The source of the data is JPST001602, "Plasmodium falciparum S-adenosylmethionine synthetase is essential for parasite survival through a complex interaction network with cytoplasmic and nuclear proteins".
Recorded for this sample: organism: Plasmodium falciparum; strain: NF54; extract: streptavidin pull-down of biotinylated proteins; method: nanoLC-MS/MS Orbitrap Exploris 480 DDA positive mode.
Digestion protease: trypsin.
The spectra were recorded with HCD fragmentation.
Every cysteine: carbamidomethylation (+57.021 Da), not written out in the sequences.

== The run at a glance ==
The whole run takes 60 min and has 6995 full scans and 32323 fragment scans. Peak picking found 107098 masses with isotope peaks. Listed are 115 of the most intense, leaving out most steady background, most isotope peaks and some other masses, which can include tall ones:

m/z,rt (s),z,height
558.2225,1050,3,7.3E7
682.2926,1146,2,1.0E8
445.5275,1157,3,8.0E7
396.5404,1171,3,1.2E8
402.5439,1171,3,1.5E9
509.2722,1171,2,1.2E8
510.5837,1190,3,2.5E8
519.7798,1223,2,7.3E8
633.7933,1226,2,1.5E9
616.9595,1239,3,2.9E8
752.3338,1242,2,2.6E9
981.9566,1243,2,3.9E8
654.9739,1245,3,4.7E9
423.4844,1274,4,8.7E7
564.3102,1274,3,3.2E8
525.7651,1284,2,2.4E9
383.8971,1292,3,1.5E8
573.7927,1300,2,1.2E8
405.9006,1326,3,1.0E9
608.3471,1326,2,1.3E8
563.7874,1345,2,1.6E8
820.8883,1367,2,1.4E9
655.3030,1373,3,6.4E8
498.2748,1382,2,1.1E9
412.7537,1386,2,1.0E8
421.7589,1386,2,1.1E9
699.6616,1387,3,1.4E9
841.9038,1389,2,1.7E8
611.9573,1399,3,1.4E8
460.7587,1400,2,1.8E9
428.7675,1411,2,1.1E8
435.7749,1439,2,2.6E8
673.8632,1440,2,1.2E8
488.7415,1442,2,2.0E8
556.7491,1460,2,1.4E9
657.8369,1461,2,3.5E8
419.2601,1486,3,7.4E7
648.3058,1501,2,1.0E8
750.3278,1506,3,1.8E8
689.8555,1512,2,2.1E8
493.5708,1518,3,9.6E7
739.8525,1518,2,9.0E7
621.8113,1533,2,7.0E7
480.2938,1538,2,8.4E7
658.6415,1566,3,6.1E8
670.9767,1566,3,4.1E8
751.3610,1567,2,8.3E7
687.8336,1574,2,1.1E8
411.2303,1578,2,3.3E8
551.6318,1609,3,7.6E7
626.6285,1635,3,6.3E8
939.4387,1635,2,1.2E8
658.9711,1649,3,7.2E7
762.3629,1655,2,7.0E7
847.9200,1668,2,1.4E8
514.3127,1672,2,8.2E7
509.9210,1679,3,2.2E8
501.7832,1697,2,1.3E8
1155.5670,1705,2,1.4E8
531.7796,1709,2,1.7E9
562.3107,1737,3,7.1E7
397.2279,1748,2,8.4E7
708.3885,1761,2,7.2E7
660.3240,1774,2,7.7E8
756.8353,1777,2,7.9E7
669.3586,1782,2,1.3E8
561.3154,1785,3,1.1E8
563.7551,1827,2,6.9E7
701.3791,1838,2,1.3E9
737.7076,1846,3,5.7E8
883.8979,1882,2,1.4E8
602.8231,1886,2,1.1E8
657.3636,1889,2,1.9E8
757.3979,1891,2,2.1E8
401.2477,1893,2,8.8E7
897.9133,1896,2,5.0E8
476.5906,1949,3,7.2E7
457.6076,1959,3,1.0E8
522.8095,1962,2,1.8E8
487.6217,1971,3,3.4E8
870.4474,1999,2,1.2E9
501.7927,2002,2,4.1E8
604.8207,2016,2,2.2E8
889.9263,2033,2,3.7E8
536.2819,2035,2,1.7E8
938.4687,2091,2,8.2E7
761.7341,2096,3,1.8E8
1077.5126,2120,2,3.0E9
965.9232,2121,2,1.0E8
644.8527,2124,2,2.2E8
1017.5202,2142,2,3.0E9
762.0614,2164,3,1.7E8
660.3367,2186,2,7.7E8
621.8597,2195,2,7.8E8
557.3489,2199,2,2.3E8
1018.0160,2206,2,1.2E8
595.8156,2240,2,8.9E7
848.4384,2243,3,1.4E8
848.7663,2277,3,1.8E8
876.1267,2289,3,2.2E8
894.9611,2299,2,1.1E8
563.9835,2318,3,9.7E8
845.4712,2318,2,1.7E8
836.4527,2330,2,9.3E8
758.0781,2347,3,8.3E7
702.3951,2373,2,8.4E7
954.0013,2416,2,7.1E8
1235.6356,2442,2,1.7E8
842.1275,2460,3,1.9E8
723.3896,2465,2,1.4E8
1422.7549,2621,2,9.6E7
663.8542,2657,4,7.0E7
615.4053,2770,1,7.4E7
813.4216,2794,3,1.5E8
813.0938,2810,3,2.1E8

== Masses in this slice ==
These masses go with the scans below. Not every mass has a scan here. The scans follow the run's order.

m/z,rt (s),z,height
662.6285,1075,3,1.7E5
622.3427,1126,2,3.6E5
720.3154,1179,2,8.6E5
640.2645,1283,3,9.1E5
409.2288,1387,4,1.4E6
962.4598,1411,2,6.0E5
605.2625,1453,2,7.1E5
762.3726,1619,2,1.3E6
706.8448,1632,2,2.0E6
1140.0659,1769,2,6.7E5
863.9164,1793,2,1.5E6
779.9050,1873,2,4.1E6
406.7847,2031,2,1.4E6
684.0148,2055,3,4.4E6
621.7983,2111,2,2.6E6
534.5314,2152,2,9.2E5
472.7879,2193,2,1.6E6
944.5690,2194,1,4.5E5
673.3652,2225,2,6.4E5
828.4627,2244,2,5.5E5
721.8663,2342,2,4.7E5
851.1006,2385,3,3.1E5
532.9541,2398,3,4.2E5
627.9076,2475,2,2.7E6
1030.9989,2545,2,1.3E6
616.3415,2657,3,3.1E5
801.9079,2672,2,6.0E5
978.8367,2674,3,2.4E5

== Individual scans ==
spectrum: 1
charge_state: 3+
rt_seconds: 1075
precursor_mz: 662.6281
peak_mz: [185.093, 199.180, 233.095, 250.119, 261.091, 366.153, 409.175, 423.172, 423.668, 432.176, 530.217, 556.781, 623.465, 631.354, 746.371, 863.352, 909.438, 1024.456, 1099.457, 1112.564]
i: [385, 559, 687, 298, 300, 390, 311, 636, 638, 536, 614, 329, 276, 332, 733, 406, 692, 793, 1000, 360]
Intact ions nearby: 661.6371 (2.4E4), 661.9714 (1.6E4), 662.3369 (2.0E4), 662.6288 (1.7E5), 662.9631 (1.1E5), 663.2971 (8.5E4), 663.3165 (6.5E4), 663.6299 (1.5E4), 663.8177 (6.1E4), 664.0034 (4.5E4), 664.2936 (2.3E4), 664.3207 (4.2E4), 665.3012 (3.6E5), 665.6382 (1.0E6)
What each peak is:
a2 233.095
b2 261.091
b6-H2O 2+ 366.153
b7-H2O 2+ 423.172
b7-NH3 2+ 423.668
b7 2+ 432.176
b9-H2O 2+ 530.217
y5 631.354
y6 746.371
b7 863.352
y7 909.438
y8 1024.456
Possible peptides:
1) EMVHHDNVDYDNEQLK: 90%

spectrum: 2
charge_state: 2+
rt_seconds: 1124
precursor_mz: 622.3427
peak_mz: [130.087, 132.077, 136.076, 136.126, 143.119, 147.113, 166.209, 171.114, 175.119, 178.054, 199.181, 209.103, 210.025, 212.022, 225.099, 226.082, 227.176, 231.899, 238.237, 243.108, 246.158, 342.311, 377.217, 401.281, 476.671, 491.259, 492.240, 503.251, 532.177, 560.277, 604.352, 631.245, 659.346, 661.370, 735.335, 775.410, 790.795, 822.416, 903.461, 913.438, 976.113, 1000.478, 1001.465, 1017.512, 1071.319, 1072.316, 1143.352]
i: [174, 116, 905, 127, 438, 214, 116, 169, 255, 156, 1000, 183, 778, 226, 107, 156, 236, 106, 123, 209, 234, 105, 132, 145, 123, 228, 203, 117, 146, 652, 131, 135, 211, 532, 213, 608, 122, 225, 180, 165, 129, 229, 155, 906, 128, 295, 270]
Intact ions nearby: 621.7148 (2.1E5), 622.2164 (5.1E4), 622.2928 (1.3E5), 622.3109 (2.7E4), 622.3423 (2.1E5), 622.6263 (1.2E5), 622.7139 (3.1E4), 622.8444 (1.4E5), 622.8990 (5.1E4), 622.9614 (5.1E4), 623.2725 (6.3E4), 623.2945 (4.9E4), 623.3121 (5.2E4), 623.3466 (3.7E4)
What each peak is:
y1 175.119
a2 199.181
b2 227.176
y3 377.217
y4 491.259
y5 604.352
y6 661.370
y7 775.410
y8 903.461
y9-NH3 1000.478
y9 1017.512
Possible peptides:
1) LINQNGINTTR: 99%

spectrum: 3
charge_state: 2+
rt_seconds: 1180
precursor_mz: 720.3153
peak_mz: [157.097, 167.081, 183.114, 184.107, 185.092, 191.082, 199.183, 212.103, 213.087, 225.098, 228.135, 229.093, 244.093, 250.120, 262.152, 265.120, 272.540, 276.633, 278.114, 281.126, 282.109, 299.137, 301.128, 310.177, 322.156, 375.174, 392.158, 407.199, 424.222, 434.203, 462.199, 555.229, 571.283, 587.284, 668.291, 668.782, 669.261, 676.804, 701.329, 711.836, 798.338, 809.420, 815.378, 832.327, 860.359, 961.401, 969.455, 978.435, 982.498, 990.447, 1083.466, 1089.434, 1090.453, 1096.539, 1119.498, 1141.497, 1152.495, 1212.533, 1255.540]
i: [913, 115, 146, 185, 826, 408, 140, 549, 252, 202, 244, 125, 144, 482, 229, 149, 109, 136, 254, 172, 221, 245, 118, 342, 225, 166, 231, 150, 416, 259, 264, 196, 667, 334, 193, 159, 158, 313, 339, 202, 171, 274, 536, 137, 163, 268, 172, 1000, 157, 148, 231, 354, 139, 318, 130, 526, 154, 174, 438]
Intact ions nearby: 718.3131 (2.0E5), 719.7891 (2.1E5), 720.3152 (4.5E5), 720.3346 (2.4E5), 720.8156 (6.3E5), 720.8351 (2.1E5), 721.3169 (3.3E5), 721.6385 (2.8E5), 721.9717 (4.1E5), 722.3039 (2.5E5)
What each peak is:
a2 157.097
b2-H2O 167.081
int(PN-CO) 184.107
b2 185.092
int(PN) 212.103
int(NN) 229.093
int(NY-CO) 250.120
int(NY) 278.114
b3-H2O 281.126
b3-NH3 282.109
b3 299.137
y2 310.177
int(YNN) 392.158
y3-NH3 407.199
y3 424.222
a4 434.203
b4 462.199
y4 587.284
y10-NH3 2+ 668.291
y10 2+ 676.804
y5 701.329
y6-NH3 798.338
y6 815.378
y7-NH3 961.401
y7 978.435
y8 1141.497
y9 1255.540
Possible peptides:
1) SPNYYNNYNYK: 99%

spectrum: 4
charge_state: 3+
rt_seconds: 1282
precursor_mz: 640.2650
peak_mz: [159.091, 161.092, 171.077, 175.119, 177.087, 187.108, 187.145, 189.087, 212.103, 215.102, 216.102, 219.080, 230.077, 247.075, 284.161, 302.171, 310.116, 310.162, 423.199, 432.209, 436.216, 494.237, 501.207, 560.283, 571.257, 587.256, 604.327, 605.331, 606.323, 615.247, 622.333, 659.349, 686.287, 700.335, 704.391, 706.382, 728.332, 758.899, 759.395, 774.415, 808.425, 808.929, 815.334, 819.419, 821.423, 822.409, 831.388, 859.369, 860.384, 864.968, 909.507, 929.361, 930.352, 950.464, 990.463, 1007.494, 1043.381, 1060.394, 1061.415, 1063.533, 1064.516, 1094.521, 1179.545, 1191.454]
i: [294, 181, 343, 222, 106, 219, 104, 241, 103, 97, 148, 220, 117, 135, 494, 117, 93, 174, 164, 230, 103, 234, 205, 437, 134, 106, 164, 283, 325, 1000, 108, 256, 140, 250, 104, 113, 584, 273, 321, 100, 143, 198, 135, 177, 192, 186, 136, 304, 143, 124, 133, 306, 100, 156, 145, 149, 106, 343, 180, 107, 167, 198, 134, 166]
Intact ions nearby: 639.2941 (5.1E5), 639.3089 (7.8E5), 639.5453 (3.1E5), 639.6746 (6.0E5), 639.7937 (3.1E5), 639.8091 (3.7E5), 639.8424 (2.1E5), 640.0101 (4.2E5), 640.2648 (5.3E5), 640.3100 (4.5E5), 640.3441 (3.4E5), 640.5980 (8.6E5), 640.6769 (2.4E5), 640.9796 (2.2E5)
What each peak is:
b4 501.207
y4 571.257
a5 587.256
b5 615.247
y5 686.287
a6 700.335
b6 728.332
y6 815.334
b7 859.369
y7 929.361
y8-NH3 1043.381
y8 1060.394
y9 1191.454
Possible peptides:
1) RDDNNLMMNEDTCYK: 99%

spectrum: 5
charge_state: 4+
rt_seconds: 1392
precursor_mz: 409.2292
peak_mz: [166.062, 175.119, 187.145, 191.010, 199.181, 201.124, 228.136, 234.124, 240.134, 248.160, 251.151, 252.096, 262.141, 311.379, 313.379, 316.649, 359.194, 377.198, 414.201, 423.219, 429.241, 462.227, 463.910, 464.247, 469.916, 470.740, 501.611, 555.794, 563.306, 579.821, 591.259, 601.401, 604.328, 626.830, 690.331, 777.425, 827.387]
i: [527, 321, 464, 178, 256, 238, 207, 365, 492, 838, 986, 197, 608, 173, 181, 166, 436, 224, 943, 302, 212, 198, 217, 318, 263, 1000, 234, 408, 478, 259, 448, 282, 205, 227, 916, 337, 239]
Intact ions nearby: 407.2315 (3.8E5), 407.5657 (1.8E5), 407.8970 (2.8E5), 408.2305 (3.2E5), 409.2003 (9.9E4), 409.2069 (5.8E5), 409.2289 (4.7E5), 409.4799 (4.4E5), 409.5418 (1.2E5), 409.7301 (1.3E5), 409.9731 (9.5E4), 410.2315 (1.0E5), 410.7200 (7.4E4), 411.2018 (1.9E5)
What each peak is:
a2 199.181
int(GIG) 228.136
y2 248.160
y3-H2O 359.194
y3 377.198
b8 2+ 429.241
y13 3+ 469.916
y5 563.306
b11 2+ 579.821
y12-H2O 2+ 626.830
y7 777.425
Possible peptides:
1) LLHEGIGHTISVETK: 90%

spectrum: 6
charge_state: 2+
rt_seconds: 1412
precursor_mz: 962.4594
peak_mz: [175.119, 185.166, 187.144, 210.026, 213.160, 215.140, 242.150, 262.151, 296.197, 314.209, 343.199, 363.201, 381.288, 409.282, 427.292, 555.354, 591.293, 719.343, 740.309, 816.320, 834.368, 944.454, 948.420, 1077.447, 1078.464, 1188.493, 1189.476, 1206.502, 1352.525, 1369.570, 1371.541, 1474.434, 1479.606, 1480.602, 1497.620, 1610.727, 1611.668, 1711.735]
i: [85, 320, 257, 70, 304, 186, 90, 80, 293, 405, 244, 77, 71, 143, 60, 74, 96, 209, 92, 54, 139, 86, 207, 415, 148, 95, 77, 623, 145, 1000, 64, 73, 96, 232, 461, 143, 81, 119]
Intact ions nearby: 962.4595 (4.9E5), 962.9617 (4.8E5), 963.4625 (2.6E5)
What each peak is:
y1 175.119
a2 185.166
int(TL-CO) 187.144
b2 213.160
int(TL) 215.140
int(LQ) 242.150
y2 262.151
b3-H2O 296.197
b3 314.209
int(TLQ) 343.199
y3 363.201
b4-H2O 409.282
b4 427.292
b5 555.354
y5 591.293
y6 719.343
y12-H2O 2+ 740.309
y7 834.368
y8 948.420
y9 1077.447
y10-H2O 1188.493
y10-NH3 1189.476
y10 1206.502
y11-NH3 1352.525
y11 1369.570
y12-H2O 1479.606
y12-NH3 1480.602
y12 1497.620
y13 1610.727
y14 1711.735
Possible peptides:
1) LVTLQYEENDQNNTSR: 99%

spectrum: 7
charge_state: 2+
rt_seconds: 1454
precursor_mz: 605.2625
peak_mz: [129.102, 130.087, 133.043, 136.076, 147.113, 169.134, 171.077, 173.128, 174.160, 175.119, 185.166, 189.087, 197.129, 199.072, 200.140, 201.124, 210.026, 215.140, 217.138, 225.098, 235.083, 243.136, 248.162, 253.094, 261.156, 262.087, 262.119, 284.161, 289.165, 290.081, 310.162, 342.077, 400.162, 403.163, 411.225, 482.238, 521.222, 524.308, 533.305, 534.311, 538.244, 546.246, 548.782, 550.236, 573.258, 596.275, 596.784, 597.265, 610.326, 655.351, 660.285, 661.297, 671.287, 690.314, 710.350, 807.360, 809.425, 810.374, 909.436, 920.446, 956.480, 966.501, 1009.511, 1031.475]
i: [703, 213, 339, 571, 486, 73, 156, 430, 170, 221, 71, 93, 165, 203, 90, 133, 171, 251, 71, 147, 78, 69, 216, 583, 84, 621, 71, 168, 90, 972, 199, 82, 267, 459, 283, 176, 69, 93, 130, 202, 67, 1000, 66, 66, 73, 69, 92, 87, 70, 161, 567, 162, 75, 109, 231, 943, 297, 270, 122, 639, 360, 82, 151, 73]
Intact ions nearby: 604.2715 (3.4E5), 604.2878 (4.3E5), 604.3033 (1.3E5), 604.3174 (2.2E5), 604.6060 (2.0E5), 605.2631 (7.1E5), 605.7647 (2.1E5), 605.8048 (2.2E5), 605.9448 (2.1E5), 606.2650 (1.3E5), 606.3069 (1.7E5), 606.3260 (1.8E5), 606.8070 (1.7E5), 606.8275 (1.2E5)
What each peak is:
a1 133.043
y1 175.119
a2 262.087
y3 289.165
b2 290.081
b3 403.163
y5 546.246
b4 550.236
y6 660.285
y7 807.360
y8 920.446
y9-H2O 1031.475
Possible peptides:
1) CELFNPCGGR: 99%

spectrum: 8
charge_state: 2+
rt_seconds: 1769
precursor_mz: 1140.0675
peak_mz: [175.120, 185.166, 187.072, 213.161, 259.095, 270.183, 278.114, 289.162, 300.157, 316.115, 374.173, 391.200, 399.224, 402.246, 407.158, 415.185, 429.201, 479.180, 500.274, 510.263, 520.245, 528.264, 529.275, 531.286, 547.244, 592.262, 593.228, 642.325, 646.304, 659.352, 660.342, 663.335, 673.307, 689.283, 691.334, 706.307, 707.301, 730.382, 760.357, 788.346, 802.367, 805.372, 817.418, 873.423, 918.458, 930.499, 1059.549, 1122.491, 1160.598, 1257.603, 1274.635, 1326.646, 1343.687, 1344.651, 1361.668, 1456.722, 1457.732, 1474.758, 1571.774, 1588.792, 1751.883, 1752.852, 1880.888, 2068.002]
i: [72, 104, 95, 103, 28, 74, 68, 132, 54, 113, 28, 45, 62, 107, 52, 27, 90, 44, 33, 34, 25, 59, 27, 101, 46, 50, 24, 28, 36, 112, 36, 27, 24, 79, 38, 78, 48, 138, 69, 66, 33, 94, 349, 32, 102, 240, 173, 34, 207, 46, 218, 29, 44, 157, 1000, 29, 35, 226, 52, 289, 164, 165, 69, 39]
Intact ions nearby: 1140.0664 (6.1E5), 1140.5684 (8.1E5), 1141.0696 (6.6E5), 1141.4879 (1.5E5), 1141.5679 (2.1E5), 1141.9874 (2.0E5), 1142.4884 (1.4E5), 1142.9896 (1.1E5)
What each peak is:
y1 175.120
a2 185.166
int(GE) 187.072
b2 213.161
int(EE) 259.095
b3 270.183
int(YN) 278.114
y2 289.162
int(LGE) 300.157
int(GEE) 316.115
int(YNI) 391.200
b4 399.224
y3 402.246
int(EYN) 407.158
int(LGEE) 429.201
int(GEEY) 479.180
a5 500.274
b5-H2O 510.263
int(EYNI) 520.245
b5 528.264
y4 531.286
y5-NH3 642.325
y5 659.352
a6 663.335
b6-H2O 673.307
b6 691.334
y6 730.382
b7-NH3 788.346
b7 805.372
y7 817.418
b8 918.458
y8 930.499
y9 1059.549
y10 1160.598
y11-NH3 1257.603
y11 1274.635
y12-NH3 1344.651
y12 1361.668
y13-H2O 1456.722
y13-NH3 1457.732
y13 1474.758
y14-NH3 1571.774
y14 1588.792
y15 1751.883
y16 1880.888
Possible peptides:
1) VLGEEYNISNTELSAQEINR: 99%

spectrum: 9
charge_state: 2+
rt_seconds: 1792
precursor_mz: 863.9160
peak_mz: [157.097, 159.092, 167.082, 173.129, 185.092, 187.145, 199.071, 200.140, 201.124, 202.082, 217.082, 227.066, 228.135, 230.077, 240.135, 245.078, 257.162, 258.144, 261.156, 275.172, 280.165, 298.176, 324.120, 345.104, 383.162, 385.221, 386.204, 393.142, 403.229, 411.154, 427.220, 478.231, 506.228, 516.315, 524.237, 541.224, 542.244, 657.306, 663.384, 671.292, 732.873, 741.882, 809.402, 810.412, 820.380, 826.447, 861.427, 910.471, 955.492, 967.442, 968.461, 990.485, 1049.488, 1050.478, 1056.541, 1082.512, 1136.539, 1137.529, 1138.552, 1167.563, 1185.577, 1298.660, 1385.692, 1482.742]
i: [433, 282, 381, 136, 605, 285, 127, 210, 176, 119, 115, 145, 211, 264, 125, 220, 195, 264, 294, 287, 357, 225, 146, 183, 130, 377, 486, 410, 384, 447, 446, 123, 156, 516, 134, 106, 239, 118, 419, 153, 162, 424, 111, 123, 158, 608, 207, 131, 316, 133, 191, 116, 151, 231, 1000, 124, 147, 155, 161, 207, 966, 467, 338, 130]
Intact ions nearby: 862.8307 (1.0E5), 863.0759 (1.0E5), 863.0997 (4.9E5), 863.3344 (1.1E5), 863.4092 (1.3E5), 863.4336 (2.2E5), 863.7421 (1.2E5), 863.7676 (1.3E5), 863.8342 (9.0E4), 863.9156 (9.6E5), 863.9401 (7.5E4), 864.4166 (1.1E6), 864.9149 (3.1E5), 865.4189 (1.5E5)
What each peak is:
int(PS-CO) 157.097
int(PS-H2O) 167.082
int(SL-CO) 173.129
int(PS) 185.092
int(SL) 201.124
a2 217.082
b2-H2O 227.066
b2 245.078
y2-H2O 257.162
y2-NH3 258.144
y2 275.172
int(PSL-H2O) 280.165
int(PSL) 298.176
b3-H2O 324.120
y3-H2O 385.221
y3-NH3 386.204
y3 403.229
b4-H2O 411.154
int(PSLE) 427.220
y4 516.315
b5-H2O 524.237
b5 542.244
int(PSLETE) 657.306
y5 663.384
b6 671.292
y12-H2O 2+ 732.873
y12 2+ 741.882
y6 826.447
y7 955.492
y8 1056.541
y9-H2O 1167.563
y9 1185.577
y10 1298.660
y11 1385.692
y12 1482.742
Possible peptides:
1) EDPSLETEYFIQQK: 99%

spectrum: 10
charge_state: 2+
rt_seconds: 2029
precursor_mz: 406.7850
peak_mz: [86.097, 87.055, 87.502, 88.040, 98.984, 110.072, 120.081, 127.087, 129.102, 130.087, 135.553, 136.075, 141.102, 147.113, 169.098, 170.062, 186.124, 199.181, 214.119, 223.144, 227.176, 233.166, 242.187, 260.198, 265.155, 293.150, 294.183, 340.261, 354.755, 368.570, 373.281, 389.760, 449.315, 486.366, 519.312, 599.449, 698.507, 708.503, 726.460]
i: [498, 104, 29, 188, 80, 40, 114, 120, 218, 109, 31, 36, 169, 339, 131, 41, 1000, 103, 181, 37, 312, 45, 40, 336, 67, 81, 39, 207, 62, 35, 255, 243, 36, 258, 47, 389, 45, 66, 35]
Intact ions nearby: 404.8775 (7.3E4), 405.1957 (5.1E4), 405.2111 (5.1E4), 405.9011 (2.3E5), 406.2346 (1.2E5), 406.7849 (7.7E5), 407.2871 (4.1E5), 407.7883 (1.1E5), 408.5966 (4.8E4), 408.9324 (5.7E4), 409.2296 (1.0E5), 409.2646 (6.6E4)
What each peak is:
imm. L/I 86.097
a1 87.055
y1-H2O 129.102
y1-NH3 130.087
y1 147.113
a2 186.124
int(LI-CO) 199.181
b2 214.119
int(LI) 227.176
y2-H2O 242.187
y2 260.198
int(LIL) 340.261
y3 373.281
y4 486.366
y5 599.449
Possible peptides:
1) NVLILLK: 98%

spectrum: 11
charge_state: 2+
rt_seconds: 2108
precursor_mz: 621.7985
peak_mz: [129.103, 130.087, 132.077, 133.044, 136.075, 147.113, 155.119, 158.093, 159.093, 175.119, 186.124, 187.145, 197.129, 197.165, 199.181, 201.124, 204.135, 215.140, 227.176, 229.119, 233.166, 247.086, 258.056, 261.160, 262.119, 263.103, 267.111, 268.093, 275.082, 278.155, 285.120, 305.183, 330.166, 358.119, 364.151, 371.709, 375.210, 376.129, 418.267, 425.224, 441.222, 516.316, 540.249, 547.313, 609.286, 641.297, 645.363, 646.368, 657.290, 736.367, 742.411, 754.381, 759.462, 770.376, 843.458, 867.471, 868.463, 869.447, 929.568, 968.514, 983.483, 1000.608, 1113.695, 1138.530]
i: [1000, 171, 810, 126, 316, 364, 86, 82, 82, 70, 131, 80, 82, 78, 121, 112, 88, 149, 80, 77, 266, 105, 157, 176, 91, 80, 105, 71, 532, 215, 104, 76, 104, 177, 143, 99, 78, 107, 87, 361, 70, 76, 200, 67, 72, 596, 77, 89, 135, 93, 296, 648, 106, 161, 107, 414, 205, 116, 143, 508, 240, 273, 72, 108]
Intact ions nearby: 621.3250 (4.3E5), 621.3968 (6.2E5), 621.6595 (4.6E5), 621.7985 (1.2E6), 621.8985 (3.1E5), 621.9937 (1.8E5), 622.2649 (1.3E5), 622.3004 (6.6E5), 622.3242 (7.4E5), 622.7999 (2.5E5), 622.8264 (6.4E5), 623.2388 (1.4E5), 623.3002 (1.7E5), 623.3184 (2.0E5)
What each peak is:
y1-H2O 129.103
y1-NH3 130.087
imm. C(cam) 133.044
y1 147.113
a2 247.086
b2-NH3 258.056
b2 275.082
y2 278.155
int(LTD) 330.166
b3-H2O 358.119
int(TDF) 364.151
b3 376.129
y3 425.224
y4 540.249
y5 641.297
y6-H2O 736.367
y6 754.381
y7 867.471
y8 968.514
Possible peptides:
1) NCTLLTDFMK: 99%
Probable co-eluting peptide: KLAGILVELTGK (2+), giving y2 204.135, y3 305.183, y4 418.267, y5 547.313, y7 759.462, y9 929.568, y10 1000.608, y11 1113.695

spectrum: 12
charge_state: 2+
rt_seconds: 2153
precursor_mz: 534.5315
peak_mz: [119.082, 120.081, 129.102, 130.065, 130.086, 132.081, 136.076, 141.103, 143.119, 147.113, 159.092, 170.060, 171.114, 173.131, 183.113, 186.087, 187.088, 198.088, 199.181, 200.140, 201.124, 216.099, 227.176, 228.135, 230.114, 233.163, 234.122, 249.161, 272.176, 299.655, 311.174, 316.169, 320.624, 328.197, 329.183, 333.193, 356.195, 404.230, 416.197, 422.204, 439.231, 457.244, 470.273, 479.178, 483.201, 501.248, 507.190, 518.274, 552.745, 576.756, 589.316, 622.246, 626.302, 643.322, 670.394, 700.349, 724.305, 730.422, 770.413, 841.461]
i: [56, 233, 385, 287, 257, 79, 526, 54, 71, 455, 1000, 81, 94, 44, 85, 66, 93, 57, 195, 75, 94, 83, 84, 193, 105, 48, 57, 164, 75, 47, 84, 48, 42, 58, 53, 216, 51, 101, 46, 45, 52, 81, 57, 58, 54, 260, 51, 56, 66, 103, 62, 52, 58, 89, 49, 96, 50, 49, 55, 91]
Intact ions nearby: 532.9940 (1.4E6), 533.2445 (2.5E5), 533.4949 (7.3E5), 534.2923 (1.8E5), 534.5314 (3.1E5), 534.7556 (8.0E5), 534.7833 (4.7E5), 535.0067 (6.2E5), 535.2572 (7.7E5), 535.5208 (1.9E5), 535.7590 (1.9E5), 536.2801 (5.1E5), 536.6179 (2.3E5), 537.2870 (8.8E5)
What each peak is: no assignments
Possible peptides: no reliable match

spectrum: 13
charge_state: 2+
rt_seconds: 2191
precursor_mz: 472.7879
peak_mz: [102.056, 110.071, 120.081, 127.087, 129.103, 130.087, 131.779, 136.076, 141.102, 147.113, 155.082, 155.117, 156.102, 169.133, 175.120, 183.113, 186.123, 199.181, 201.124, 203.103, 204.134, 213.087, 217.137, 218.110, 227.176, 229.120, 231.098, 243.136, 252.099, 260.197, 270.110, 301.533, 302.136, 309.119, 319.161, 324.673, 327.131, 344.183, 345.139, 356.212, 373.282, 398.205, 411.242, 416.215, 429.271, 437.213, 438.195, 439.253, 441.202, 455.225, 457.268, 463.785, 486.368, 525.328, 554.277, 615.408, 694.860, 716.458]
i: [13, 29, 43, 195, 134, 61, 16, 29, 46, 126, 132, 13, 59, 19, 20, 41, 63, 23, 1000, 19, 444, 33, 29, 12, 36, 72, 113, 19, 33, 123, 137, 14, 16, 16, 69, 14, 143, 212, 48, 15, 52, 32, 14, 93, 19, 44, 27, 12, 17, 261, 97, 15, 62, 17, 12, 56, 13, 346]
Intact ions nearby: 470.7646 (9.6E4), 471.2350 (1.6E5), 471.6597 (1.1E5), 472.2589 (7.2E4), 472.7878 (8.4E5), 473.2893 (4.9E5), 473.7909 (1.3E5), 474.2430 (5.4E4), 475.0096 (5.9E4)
What each peak is:
imm. E 102.056
y1-H2O 129.103
y1-NH3 130.087
y1 147.113
a2 201.124
b2 229.120
y2 260.197
int(ITE) 344.183
y3 373.282
b4-H2O 441.202
int(ITEL) 457.268
precursor-H2O 2+ 463.785
y4 486.368
b5-H2O 554.277
y5 615.408
y6 716.458
Possible peptides:
1) DITELLLK: 99%

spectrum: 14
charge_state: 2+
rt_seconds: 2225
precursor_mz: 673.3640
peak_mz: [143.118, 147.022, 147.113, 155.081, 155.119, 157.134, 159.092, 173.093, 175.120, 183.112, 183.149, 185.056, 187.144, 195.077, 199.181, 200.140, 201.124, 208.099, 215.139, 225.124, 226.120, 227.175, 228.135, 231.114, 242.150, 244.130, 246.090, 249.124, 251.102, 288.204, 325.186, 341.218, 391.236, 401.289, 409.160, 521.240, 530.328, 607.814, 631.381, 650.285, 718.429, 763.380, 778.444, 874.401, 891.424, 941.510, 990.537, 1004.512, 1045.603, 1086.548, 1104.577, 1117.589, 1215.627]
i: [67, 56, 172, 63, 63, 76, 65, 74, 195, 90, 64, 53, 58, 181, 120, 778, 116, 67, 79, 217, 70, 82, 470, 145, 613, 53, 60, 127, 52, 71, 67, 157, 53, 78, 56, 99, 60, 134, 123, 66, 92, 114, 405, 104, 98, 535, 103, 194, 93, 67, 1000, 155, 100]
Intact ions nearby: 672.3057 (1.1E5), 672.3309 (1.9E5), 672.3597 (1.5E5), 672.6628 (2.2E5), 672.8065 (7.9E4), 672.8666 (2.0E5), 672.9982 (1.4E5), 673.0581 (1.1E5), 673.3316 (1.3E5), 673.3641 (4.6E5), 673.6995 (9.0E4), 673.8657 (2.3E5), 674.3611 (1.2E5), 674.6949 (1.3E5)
What each peak is:
y1 175.120
int(IL-CO) 199.181
b2-NH3 225.124
int(IL) 227.175
int(FT-H2O) 231.114
b2 242.150
int(FT) 249.124
y2 288.204
y3 401.289
y4 530.328
y9-H2O 2+ 607.814
y5 631.381
y6 778.444
y7 941.510
y8 1104.577
Possible peptides:
1) IQYYFTEILR: 99%

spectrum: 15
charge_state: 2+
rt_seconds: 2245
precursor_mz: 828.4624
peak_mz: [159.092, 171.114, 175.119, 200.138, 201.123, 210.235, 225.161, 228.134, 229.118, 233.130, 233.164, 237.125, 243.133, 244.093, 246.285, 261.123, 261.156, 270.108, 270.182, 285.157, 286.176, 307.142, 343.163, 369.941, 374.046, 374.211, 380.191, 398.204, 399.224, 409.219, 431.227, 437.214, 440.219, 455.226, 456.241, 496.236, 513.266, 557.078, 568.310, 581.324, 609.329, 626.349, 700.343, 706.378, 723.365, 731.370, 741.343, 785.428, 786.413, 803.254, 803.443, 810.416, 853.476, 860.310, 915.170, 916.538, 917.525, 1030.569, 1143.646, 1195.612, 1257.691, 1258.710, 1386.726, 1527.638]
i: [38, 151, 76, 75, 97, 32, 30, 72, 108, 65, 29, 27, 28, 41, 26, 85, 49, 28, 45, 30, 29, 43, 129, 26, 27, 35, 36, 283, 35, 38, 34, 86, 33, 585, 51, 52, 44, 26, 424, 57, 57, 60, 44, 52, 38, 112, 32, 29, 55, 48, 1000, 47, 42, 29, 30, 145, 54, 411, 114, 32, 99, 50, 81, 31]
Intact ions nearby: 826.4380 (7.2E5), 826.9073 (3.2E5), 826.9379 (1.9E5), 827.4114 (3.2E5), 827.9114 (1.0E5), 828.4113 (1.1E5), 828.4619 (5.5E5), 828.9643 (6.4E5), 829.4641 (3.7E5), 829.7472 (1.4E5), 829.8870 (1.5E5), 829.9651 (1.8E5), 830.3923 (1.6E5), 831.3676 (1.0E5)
What each peak is:
b2 171.114
y1 175.119
int(NI-CO) 200.138
int(SL) 201.123
int(NI) 228.134
int(VE) 229.118
int(EN) 244.093
b3 270.182
int(VEN) 343.163
b4 399.224
y3 409.219
int(VENI) 456.241
b5-NH3 496.236
b5 513.266
y5 609.329
b6 626.349
y6 706.378
b7-NH3 723.365
y7-H2O 785.428
y7-NH3 786.413
y7 803.443
b8 853.476
y8 916.538
y9 1030.569
y10 1143.646
y11 1257.691
y12 1386.726
Possible peptides:
1) AVVENINLPPSLFSR: 99%

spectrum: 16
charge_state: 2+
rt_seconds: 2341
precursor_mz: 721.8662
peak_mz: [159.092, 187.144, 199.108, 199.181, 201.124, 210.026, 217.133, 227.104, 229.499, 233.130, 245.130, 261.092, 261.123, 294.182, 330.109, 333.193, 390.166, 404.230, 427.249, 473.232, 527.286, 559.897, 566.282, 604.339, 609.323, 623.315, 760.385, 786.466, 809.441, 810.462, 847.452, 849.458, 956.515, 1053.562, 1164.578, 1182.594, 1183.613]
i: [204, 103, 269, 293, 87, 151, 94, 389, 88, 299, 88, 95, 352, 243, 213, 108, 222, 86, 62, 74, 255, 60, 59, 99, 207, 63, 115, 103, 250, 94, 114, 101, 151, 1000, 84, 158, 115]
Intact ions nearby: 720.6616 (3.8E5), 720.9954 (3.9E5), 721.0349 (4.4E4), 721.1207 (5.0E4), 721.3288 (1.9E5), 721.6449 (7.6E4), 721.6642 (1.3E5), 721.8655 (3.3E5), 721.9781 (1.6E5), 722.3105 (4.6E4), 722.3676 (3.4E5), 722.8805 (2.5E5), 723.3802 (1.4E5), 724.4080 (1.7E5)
What each peak is:
int(PE-CO) 199.108
int(SI) 201.124
int(PF-CO) 217.133
int(PE) 227.104
a2 233.130
int(PF) 245.130
b2 261.123
y2 294.182
b3 390.166
y9 2+ 527.286
y5 609.323
y7 809.441
y8 956.515
y9 1053.562
Possible peptides:
1) YPEPFSISEVFK: 99%

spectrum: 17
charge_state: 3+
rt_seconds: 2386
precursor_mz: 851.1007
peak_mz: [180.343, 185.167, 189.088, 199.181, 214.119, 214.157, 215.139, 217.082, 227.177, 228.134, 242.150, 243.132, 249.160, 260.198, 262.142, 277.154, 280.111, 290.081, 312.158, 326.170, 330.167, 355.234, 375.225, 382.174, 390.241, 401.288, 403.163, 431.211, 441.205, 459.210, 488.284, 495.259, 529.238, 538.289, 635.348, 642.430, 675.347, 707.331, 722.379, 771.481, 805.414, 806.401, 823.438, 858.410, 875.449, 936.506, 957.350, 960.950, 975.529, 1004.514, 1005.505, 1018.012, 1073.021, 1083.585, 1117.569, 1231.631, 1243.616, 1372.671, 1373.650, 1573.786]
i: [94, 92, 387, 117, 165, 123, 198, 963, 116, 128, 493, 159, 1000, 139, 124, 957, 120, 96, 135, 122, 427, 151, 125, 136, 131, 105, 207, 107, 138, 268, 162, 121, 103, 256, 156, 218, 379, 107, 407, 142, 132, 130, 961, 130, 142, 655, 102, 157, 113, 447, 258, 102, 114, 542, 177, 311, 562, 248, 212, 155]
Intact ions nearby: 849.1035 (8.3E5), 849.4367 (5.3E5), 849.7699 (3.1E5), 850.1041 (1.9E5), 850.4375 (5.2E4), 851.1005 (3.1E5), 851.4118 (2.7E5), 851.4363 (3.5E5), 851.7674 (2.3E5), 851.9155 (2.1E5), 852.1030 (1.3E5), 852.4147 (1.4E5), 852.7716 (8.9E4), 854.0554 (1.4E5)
What each peak is:
a2 249.160
y2 262.142
b2 277.154
int(ITD-H2O) 312.158
int(ITD) 330.167
int(LIQ) 355.234
y3 375.225
b3 390.241
int(HYLD) 529.238
y4 538.289
y5 675.347
y7 875.449
y16 2+ 960.950
y8 1004.514
y18-NH3 2+ 1073.021
y9 1117.569
y10 1231.631
y13 1573.786
Possible peptides:
1) YLIQITDMDNLNIETVHYLDK: 99%

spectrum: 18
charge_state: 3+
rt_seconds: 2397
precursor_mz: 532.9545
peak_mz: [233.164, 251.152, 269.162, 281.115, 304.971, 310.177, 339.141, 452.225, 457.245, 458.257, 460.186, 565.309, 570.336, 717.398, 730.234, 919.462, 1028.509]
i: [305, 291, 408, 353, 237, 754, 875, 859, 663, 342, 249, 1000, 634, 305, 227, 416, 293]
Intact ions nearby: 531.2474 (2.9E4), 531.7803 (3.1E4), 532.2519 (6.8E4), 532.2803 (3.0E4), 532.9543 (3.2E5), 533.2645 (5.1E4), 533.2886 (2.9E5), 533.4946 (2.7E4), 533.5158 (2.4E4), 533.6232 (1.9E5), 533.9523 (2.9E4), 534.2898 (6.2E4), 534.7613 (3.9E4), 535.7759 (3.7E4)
What each peak is:
int(HL) 251.152
y2 310.177
b3 339.141
b4 452.225
y3 457.245
b5 565.309
y5 717.398
y7 919.462
Possible peptides:
1) SNHLLLDSFLFYK: 99%

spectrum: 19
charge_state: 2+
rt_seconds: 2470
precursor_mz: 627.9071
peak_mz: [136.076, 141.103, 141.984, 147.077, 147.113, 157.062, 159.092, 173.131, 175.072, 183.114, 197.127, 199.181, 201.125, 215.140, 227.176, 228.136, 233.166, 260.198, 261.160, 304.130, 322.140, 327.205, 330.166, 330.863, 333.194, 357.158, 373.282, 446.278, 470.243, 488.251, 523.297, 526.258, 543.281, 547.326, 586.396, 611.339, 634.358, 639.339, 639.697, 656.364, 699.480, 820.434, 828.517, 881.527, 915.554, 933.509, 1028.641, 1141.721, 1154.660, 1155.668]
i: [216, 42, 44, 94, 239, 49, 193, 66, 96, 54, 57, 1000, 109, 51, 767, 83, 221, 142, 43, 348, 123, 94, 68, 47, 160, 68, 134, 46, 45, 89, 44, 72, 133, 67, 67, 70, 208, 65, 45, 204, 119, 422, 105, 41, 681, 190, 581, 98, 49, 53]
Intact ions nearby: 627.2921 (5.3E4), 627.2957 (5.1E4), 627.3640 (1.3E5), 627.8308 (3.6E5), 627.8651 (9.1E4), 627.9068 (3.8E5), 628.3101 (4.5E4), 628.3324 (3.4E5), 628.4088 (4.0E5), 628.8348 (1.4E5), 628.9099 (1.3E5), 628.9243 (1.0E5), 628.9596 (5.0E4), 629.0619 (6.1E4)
What each peak is:
y1 147.113
int(IS-CO) 173.131
int(IS-H2O) 183.114
a2 199.181
int(IS) 201.125
b2 227.176
int(LN) 228.136
y2 260.198
int(LNV) 327.205
int(ISE) 330.166
y3 373.282
y5 586.396
y6 699.480
y7 828.517
y8 915.554
y9 1028.641
y10 1141.721
Possible peptides:
1) ILISELNVILK: 99%
Probable co-eluting peptide: SSFLWSTLWK (2+), giving b2 175.072, b3 322.140, y2 333.194, y3 446.278, y4 547.326, y5 634.358, y6 820.434

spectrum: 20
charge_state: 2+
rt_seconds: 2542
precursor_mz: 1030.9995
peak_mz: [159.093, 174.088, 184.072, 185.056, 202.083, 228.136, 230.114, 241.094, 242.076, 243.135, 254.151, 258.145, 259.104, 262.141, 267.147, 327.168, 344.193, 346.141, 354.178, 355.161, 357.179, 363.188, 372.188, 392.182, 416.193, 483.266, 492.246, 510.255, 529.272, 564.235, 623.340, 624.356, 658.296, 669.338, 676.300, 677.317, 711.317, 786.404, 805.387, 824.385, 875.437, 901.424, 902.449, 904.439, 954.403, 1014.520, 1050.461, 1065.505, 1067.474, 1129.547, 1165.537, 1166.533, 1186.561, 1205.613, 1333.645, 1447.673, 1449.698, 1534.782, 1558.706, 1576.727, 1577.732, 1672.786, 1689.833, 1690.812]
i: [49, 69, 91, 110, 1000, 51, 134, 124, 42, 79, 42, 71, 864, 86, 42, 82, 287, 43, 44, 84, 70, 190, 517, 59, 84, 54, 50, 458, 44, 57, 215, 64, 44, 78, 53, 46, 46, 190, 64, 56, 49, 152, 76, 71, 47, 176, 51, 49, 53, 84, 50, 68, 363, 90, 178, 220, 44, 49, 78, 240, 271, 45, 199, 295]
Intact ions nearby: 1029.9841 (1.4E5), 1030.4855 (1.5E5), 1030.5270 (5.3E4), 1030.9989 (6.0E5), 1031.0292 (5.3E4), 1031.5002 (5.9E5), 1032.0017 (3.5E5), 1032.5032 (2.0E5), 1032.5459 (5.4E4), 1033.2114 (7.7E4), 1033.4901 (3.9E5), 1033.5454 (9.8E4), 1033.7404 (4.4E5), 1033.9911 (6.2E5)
What each peak is:
a2 174.088
b2-H2O 184.072
b2-NH3 185.056
b2 202.083
b3-H2O 241.094
b3-NH3 242.076
int(IE) 243.135
int(SGI) 258.145
b3 259.104
y2 262.141
a4 344.193
b4-H2O 354.178
b4-NH3 355.161
int(IEN) 357.179
y3 363.188
b4 372.188
int(IDY) 392.182
y4-H2O 492.246
y4 510.255
y5 623.340
b7-NH3 711.317
y6 786.404
b8 875.437
y7 901.424
y8 1014.520
y9 1129.547
y10 1186.561
y11 1333.645
y12 1447.673
y13-H2O 1558.706
y13 1576.727
y13 iso1 1577.732
y14-NH3 1672.786
y14 1689.833
Possible peptides:
1) NSGIIENFGDIDYIFTDK: 99%

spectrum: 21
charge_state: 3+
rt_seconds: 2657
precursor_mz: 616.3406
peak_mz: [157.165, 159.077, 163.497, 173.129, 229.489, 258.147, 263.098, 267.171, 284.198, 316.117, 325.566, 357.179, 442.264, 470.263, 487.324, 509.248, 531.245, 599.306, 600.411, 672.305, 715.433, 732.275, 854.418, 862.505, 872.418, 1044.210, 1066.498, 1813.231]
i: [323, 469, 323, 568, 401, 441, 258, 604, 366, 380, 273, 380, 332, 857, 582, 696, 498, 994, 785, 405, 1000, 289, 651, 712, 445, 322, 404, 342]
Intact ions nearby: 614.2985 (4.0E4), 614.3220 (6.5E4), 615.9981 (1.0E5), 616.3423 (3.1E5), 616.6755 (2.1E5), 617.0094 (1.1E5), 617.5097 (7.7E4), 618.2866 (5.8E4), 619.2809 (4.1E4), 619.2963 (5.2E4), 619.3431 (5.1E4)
What each peak is:
int(DIAG) 357.179
y5 487.324
b5 509.248
y6 600.411
b6 672.305
y7 715.433
b8-H2O 854.418
y8 862.505
b8 872.418
Possible peptides:
1) SNVHAYLSIFDIAGLVK: 90%

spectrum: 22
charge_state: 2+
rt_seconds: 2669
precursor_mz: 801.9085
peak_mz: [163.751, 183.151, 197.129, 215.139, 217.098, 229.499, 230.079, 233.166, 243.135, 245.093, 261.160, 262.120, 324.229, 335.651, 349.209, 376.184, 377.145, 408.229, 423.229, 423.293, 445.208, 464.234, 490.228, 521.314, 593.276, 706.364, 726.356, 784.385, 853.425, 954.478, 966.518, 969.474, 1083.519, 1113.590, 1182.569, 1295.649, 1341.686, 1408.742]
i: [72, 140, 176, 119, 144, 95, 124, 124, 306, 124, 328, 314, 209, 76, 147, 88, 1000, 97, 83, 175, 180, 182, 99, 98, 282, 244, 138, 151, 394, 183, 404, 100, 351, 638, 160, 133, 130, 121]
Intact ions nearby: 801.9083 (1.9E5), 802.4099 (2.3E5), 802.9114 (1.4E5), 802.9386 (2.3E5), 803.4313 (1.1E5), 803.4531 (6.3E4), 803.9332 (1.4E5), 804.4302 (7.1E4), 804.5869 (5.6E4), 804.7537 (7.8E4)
What each peak is:
int(IE-CO) 215.139
int(ND) 230.079
int(IF-CO) 233.166
int(IE) 243.135
b2-NH3 245.093
int(IF) 261.160
b2 262.120
y3 349.209
int(DIF) 376.184
b3 377.145
int(FLF) 408.229
y4 464.234
b4 490.228
int(IFLF) 521.314
y5 593.276
y6 706.364
y7 853.425
y8 966.518
y9 1113.590
y11 1341.686
Possible peptides:
1) FNDIFLFIEDTTK: 99%

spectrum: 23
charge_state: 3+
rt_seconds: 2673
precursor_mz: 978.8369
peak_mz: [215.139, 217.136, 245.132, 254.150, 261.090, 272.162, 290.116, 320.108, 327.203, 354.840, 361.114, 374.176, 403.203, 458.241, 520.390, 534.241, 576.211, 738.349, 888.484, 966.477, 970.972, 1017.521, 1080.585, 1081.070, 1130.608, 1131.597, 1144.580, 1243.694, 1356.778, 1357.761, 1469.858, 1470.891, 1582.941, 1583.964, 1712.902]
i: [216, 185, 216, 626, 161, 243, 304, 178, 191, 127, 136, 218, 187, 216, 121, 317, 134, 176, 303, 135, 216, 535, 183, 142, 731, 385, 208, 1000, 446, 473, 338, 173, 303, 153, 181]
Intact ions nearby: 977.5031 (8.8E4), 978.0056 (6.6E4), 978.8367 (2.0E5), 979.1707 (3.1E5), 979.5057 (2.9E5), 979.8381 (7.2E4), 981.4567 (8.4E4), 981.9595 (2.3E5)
What each peak is:
b2 215.139
int(ML-CO) 217.136
int(ML) 245.132
b3-H2O 254.150
int(EM) 261.090
b3 272.162
int(TGM) 290.116
int(GMM) 320.108
int(MLE) 374.176
b4 403.203
b5 534.241
y7 888.484
y8 1017.521
y9 1130.608
y19 2+ 1144.580
y10 1243.694
y11 1356.778
y12 1469.858
y13 1582.941
Possible peptides:
1) ITGMMLEMDNSELLILLENEEQLKK: 99%

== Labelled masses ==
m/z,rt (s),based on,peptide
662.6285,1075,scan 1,EMVHHDNVDYDNEQLK
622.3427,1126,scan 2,LINQNGINTTR
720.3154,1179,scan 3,SPNYYNNYNYK
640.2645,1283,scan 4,RDDNNLMMNEDTCYK
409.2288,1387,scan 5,LLHEGIGHTISVETK
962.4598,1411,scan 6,LVTLQYEENDQNNTSR
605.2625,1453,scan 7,CELFNPCGGR
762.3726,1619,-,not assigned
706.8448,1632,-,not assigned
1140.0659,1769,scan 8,VLGEEYNISNTELSAQEINR
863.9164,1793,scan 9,EDPSLETEYFIQQK
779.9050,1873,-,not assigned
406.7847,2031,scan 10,NVLILLK
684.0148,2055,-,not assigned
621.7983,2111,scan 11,NCTLLTDFMK
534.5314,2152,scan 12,not assigned
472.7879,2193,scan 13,DITELLLK
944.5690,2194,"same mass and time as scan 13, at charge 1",DITELLLK
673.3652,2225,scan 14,IQYYFTEILR
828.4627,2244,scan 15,AVVENINLPPSLFSR
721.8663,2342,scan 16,YPEPFSISEVFK
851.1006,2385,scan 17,YLIQITDMDNLNIETVHYLDK
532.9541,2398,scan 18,SNHLLLDSFLFYK
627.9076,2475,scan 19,ILISELNVILK
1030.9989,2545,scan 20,NSGIIENFGDIDYIFTDK
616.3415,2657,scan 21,SNVHAYLSIFDIAGLVK
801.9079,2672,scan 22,FNDIFLFIEDTTK
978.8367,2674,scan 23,ITGMMLEMDNSELLILLENEEQLKK